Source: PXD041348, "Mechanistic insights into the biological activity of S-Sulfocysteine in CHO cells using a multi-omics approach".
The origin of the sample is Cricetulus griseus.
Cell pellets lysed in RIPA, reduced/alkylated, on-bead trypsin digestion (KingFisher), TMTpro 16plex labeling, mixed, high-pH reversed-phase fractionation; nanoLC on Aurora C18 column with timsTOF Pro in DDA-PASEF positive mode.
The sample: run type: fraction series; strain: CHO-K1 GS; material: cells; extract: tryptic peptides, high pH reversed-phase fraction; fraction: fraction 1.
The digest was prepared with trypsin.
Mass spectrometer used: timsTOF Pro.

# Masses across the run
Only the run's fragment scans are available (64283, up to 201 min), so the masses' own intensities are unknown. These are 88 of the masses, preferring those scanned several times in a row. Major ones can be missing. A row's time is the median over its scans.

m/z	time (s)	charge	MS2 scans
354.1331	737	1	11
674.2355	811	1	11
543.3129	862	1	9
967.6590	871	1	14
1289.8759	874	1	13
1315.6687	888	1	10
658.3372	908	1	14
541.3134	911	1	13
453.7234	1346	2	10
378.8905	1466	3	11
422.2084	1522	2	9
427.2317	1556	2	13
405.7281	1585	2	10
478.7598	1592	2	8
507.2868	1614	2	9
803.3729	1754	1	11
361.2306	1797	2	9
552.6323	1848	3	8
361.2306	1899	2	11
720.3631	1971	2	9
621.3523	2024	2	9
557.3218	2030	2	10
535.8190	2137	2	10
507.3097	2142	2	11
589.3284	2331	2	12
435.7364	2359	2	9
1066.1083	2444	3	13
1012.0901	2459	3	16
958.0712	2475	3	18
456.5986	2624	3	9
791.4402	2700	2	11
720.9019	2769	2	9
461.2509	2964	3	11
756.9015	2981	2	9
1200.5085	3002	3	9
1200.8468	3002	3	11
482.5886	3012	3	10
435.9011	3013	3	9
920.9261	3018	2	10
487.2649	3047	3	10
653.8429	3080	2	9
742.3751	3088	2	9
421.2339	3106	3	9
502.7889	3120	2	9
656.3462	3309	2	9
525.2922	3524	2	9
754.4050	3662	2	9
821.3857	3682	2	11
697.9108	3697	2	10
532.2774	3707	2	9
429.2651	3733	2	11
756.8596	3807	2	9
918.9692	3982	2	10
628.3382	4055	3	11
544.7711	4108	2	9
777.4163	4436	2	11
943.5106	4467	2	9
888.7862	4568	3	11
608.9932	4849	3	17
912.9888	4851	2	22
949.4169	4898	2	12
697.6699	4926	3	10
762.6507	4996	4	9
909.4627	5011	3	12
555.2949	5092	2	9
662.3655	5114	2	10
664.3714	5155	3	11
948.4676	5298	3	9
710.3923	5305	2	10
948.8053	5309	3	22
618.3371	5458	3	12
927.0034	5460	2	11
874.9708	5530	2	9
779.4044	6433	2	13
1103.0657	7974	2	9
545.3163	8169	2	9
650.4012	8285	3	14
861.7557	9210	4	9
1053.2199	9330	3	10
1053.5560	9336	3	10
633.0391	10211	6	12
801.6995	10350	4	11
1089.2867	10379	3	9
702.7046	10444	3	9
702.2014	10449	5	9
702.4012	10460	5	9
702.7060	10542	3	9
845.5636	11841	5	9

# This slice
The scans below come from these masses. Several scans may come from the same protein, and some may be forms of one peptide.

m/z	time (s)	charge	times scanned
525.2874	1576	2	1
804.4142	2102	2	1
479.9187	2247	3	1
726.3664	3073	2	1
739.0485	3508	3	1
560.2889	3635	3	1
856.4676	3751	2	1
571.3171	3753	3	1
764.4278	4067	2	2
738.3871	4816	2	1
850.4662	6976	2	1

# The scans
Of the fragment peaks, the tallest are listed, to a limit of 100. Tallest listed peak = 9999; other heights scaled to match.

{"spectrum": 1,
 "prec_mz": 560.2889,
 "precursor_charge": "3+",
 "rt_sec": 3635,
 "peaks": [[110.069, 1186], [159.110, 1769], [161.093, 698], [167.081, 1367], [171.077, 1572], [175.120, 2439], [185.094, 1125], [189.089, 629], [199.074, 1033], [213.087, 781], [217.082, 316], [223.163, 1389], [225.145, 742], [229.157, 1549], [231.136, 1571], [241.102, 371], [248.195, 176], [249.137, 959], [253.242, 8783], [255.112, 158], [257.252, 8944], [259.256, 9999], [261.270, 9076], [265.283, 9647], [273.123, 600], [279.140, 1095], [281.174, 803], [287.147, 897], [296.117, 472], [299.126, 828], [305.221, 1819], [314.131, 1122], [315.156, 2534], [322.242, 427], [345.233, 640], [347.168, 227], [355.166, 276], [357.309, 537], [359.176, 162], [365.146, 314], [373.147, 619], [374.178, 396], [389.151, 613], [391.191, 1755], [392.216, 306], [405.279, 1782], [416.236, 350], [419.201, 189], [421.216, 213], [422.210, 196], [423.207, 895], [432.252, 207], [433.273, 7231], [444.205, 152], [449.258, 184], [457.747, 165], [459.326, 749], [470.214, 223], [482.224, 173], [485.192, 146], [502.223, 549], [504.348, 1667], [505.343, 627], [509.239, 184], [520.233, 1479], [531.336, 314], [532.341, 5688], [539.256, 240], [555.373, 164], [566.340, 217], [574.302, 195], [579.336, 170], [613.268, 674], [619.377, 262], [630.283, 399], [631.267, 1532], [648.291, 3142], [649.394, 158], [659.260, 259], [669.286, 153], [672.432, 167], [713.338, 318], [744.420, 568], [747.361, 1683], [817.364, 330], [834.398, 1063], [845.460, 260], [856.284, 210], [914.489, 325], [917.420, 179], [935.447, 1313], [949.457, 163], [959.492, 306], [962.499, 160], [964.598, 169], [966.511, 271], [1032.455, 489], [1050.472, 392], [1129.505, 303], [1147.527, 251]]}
Peak labels: y1 175.120; y3 391.191; y4 520.233; y5 648.291; y6 747.361; y6(2+) 374.178; y7 834.398; y8 935.447; y9 1050.472; y10 1147.527; b1 433.273; b2 532.341; b4 744.420; b5 845.460; y2-17 273.123; y4-18 502.223; y5-18 630.283; y5-17 631.267; y7-17 817.364; y8-18 917.420; y9-18 1032.455; y10-18 1129.505; b6-18 914.489; a1 405.279; a2 504.348; SVQE internal 444.205
Sequences that fit:
1. [TMTpro]-QVPDTSVQETDR | near certain, 99%

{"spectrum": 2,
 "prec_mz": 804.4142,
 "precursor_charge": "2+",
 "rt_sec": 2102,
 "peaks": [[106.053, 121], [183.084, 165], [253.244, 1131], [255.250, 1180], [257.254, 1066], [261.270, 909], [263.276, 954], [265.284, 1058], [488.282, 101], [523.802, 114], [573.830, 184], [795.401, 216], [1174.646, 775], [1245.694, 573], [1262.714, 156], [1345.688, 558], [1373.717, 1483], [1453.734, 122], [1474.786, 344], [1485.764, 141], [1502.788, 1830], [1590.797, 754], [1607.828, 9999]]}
Peak labels: b6(2+) 488.282; b7(2+) 523.802; b8 1174.646; b9 1245.694; b11 1502.788; b11-17 1485.764; p 1607.828
Sequences that fit:
1. [TMTpro]-RTGQEVAQAQES | very likely, 90%

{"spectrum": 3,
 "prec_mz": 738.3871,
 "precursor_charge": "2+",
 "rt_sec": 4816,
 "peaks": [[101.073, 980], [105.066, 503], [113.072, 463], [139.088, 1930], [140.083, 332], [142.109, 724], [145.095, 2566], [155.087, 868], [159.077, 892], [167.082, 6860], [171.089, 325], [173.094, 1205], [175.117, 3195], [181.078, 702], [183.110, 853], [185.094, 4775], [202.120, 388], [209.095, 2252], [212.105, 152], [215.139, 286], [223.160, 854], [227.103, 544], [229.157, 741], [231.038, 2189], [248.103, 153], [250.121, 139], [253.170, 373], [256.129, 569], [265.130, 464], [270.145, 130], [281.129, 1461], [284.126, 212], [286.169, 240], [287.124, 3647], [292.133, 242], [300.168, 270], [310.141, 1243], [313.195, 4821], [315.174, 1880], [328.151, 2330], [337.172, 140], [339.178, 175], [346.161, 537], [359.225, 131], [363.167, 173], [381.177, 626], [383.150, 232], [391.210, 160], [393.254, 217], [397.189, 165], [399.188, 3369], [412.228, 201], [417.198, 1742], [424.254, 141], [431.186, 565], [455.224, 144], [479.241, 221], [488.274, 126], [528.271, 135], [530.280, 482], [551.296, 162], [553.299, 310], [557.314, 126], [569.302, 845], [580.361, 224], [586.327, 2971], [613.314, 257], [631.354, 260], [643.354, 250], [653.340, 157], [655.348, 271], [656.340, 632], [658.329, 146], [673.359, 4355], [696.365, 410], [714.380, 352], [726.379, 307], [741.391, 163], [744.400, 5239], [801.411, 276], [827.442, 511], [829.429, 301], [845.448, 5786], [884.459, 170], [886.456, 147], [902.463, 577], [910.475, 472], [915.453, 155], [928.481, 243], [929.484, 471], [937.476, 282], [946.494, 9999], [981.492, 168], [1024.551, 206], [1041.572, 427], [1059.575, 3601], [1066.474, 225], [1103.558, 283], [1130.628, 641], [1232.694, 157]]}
Peak labels: y1 175.117; y5 586.327; y6 673.359; y7 744.400; y8 845.448; y9 946.494; y10 1059.575; y11 1130.628; b3 346.161; b4 417.198; b5 530.280; y5-17 569.302; y6-18 655.348; y6-17 656.340; y7-18 726.379; y8-18 827.442; y9-18 928.481; y10-18 1041.572; b2-18 227.103; b3-18 328.151; b4-18 399.188; b6-18 613.314; AS internal 159.077; LT internal 215.139; ASP internal 256.129
Sequences that fit:
1. [Acetyl]-TTTALTTASPSQVR | near certain, 99%

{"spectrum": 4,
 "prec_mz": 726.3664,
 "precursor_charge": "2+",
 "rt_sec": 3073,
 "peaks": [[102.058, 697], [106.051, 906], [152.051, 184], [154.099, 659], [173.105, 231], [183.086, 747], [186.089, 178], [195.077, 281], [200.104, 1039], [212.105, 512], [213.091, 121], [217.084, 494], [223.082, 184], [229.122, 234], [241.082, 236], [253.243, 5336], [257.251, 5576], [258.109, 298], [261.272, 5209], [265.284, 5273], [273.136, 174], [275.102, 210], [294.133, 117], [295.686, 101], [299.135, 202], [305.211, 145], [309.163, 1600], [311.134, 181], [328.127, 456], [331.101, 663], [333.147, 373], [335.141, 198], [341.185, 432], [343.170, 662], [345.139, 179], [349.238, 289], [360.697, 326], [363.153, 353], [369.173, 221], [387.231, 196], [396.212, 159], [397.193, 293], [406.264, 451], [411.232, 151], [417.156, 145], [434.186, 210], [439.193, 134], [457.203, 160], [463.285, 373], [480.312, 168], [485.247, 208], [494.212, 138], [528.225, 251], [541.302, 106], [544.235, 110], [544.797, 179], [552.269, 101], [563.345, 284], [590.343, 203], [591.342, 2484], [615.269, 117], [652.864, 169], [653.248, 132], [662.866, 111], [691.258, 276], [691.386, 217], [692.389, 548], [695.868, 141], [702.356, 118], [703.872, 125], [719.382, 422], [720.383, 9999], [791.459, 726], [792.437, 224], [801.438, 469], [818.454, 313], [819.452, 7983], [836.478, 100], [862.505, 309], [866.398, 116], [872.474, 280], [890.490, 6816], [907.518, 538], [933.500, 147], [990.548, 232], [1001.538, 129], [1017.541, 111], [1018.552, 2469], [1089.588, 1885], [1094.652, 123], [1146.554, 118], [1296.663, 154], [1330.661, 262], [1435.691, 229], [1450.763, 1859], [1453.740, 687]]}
Peak labels: y1 106.051; y3 363.153; y4 434.186; b1 406.264; b2 463.285; b3 591.342; b4 720.383; b5 819.452; b6 890.490; b7 1018.552; b8 1089.588; y2-18 217.084; y3-18 345.139; y4-17 417.156; y5-18 544.235; y6-18 615.269; b5-18 801.438; b6-18 872.474; b7-17 1001.538; a3 563.345; a4 692.389; a5 791.459; GQ internal 186.089; AQ internal 200.104; QE internal 258.109; QAQE internal 457.203
Sequences that fit:
1. [TMTpro]-TGQEVAQAQES | near certain, 99%

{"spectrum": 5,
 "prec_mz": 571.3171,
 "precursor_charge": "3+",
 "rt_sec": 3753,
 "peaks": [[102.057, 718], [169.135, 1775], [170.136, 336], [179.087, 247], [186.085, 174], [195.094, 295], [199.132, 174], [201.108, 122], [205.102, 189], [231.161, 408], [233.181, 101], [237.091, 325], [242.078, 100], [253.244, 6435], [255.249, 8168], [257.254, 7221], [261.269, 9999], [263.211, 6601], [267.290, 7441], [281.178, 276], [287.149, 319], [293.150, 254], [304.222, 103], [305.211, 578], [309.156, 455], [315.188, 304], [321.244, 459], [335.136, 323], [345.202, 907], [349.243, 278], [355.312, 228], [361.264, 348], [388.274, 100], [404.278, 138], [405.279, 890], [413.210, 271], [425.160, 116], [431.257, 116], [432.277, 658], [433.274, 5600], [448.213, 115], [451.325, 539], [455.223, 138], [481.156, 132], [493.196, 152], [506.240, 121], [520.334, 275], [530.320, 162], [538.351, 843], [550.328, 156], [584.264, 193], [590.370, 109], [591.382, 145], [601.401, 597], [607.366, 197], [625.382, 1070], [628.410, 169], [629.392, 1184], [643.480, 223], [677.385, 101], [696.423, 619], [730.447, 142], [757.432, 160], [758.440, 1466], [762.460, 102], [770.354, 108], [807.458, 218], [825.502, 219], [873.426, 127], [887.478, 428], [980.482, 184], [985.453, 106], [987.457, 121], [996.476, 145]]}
Peak labels: y1 451.325; y2 538.351; y3 625.382; y4 696.423; b1 433.274; b2 530.320; b3 629.392; b4 758.440; b5 887.478; y2-18 520.334; y3-18 607.366; y5-18 807.458; a1 405.279; a3 601.401
Sequences that fit:
1. [TMTpro]-QPVEEEASSK[TMTpro] | near certain, 99%

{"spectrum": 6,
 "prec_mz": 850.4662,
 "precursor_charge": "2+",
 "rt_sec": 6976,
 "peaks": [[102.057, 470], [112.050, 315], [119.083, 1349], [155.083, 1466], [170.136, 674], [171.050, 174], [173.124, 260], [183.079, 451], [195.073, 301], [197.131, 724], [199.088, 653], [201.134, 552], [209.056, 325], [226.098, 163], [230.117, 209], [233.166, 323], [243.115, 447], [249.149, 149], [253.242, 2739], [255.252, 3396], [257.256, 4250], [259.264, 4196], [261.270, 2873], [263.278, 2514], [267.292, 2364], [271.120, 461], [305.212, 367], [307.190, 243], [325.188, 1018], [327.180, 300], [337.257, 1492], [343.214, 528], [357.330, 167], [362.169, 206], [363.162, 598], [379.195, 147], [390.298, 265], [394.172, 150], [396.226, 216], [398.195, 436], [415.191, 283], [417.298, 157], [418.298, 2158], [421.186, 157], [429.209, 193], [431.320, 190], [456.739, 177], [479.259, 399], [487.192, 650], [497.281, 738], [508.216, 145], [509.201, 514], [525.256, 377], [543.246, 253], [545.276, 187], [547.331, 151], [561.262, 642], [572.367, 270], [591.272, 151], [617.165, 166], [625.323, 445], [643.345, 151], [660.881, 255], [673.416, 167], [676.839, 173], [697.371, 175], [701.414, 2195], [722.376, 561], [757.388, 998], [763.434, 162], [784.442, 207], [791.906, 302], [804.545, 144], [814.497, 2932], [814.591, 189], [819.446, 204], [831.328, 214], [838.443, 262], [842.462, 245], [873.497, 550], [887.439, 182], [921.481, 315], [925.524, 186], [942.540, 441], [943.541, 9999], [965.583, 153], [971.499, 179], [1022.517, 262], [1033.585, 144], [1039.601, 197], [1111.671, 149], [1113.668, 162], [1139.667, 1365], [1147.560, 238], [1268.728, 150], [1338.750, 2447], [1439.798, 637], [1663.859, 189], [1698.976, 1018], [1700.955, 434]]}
Peak labels: y3 362.169; y5 561.262; y7 757.388; b1 418.298; b3 572.367; b4 701.414; b5 814.497; b6 943.541; b8 1139.667; b10 1338.750; b11 1439.798; y4-18 415.191; y5-18 543.246; b6-18 925.524; a1 390.298; a4 673.416; a8 1111.671; PVQ internal 325.188; PVQA internal 396.226; QATQ internal 429.209; whole tag 305.212
Sequences that fit:
1. [TMTpro]-LPGELEPVQATQN | near certain, 99%

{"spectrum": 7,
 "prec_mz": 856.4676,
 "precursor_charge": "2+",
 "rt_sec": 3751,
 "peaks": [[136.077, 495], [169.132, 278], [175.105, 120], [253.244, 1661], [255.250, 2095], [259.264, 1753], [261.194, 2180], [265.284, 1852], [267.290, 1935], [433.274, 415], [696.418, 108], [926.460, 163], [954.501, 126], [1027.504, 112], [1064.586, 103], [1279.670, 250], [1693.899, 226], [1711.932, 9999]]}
Peak labels: y4 696.418; y6 954.501; y9 1279.670; b1 433.274; p 1711.932
Sequences that fit:
1. [TMTpro]-QPVEEEASSK[TMTpro] | very likely, 90%

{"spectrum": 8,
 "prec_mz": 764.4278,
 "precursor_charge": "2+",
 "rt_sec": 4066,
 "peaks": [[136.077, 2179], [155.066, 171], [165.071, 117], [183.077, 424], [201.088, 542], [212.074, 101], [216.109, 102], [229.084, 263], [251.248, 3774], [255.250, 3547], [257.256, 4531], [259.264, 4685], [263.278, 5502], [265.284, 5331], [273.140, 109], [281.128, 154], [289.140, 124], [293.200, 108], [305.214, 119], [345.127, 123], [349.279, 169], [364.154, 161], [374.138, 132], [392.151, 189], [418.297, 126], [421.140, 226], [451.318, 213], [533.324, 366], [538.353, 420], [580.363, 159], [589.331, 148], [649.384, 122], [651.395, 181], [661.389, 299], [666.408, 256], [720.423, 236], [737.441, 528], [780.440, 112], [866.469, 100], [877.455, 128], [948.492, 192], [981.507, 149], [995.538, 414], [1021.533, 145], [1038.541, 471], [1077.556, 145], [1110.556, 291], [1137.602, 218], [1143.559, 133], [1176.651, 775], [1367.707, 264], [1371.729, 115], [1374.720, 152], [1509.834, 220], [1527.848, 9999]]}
Peak labels: y1 451.318; y2 580.363; y3 651.395; y6 995.538; b2 533.324; b3 661.389; b5 877.455; b6 948.492; b7 1077.556; p 1527.848; whole tag 305.214
Sequences that fit:
1. [TMTpro]-EVQDTAEK[TMTpro] | toss-up, 50%

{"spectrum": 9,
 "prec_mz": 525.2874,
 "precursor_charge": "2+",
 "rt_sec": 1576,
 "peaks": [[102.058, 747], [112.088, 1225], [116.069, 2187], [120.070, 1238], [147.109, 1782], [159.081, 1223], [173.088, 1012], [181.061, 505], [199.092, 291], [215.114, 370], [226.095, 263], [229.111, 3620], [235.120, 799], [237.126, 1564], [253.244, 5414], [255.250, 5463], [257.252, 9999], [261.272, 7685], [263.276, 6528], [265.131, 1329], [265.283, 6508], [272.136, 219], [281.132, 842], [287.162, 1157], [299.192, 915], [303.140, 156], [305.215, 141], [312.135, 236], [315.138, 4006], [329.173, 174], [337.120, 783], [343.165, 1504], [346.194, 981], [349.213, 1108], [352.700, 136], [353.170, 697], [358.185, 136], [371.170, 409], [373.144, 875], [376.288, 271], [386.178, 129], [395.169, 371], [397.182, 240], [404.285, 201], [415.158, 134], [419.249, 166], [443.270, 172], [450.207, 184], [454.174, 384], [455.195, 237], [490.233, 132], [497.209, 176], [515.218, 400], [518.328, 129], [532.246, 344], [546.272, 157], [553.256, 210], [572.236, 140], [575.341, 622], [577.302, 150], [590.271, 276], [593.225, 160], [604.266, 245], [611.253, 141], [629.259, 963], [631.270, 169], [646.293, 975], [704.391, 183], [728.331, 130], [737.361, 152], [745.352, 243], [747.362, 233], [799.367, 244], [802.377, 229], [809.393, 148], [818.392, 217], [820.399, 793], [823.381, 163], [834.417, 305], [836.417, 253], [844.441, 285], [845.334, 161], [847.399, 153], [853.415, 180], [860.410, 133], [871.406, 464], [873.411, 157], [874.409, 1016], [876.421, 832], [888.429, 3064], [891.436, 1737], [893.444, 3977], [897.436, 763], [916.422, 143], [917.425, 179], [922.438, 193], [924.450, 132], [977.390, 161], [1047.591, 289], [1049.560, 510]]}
Peak labels: y6 532.246; y8 646.293; b1 404.285; b3 518.328; b4 575.341; b5 704.391; y2-17 215.114; y3-17 272.136; y5-18(2+) 229.111; y6-17 515.218; y7-17 572.236; y8-17 629.259; y8-17(2+) 315.138; a1 376.288; imm(R-17) 112.088; whole tag 305.215
Sequences that fit:
1. [TMTpro]-VGGGEGGGR | very likely, 90%

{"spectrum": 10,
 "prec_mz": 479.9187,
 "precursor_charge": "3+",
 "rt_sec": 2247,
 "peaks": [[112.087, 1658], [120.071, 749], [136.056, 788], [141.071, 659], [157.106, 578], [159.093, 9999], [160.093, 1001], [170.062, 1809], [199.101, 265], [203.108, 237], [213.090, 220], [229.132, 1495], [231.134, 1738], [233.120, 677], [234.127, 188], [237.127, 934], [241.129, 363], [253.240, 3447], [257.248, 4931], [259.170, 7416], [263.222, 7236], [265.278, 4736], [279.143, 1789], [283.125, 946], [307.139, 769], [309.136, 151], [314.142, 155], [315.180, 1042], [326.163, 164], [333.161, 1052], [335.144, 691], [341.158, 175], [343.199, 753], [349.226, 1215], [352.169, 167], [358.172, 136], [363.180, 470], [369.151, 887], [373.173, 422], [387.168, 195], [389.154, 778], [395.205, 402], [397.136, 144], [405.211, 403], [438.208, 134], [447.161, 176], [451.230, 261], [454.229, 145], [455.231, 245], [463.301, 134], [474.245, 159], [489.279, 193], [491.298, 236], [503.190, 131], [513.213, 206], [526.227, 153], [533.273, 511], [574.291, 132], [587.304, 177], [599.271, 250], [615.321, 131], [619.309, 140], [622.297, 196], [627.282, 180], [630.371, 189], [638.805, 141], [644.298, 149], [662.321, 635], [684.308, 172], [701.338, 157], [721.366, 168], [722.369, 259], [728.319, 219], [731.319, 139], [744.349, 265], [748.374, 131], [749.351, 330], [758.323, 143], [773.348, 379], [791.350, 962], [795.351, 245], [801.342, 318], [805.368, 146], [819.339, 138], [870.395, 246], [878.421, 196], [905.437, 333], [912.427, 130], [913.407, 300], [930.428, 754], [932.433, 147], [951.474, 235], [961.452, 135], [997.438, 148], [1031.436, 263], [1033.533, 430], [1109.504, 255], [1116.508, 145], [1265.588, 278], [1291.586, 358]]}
Peak labels: y3 405.211; y3(2+) 203.108; y4 533.273; y5 662.321; y6 791.350; b1 491.298; b5 1033.533; y5-18 644.298; y6-18 773.348; y6-18(2+) 387.168; y7-17 930.428; b2-17 630.371; a1 463.301; p-17(3+) 474.245; imm(R-17) 112.087; imm(W) 159.093
Sequences that fit:
1. [TMTpro]-WREEQTER | near certain, 98%

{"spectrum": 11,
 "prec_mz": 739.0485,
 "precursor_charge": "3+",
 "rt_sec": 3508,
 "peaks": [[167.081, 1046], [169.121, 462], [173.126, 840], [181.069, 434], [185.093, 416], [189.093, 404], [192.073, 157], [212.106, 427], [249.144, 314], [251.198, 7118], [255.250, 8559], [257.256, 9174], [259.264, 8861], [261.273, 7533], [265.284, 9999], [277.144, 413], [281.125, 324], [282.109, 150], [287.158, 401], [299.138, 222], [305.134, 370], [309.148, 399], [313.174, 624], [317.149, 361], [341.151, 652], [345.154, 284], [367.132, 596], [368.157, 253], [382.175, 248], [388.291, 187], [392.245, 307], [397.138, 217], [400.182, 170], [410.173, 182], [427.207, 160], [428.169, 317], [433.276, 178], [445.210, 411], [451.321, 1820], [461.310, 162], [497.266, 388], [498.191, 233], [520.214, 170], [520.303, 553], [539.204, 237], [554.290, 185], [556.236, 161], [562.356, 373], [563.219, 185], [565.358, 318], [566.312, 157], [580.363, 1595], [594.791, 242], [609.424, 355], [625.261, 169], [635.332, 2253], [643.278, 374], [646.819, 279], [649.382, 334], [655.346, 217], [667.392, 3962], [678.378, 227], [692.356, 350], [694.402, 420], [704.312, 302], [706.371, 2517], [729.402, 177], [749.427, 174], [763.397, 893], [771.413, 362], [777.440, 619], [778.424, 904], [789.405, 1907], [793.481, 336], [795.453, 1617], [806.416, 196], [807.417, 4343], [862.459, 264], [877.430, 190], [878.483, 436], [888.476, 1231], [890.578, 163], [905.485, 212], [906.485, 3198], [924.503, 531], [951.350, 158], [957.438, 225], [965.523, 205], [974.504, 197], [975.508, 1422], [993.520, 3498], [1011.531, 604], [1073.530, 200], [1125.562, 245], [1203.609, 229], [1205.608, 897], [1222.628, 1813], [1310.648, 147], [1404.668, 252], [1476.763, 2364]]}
Peak labels: y1 451.321; y2 580.363; y3 667.392; y4 795.453; y5 924.503; y6 1011.531; y7 1125.562; y8 1222.628; b1 392.245; b2 520.303; b3 635.332; b4 706.371; b5 807.417; b6 906.485; b7 993.520; y2-18 562.356; y3-18 649.382; y4-18 777.440; y4-17 778.424; y6-18(2+) 497.266; y7-18(2+) 554.290; y8-17 1205.608; y9-17(2+) 646.819; b5-18 789.405; b6-18 888.476; b7-18 975.508; b8-17 1073.530; a4 678.378; a7 965.523; PNSEQ internal 556.236
Sequences that fit:
1. [TMTpro]-SQDATVSPNSEQSEK[TMTpro] | near certain, 99%

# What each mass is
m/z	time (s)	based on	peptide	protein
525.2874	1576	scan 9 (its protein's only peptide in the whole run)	[TMTpro]-VGGGEGGGR	Cytosolic iron-sulfur assembly component 2B (A0A8C2MU71) (rests on one peptide)
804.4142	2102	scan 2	[TMTpro]-RTGQEVAQAQES	Fam107b
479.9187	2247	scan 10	[TMTpro]-WREEQTER	Clta
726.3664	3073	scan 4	[TMTpro]-TGQEVAQAQES	Fam107b
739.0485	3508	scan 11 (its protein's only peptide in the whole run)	[TMTpro]-SQDATVSPNSEQSEK[TMTpro]	Zc3hc1 (rests on one peptide)
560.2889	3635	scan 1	[TMTpro]-QVPDTSVQETDR	Emc4
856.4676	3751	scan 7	[TMTpro]-QPVEEEASSK[TMTpro]	Sf3a1
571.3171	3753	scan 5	[TMTpro]-QPVEEEASSK[TMTpro]	Sf3a1
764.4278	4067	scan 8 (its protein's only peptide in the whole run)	[TMTpro]-EVQDTAEK[TMTpro] (uncertain)	VPS9 domain-containing protein (A0A8C2LFK1), if the peptide is right (rests on one peptide)
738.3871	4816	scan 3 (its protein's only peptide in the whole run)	[Acetyl]-TTTALTTASPSQVR	FTH1 (rests on one peptide)
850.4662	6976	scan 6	[TMTpro]-LPGELEPVQATQN	Eif3g

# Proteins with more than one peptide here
- Scans 2 and 4: 2 peptides of Protein FAM107B (Fam107b, G3GVR4). These scans cover residues 150-161 of its 161 residues.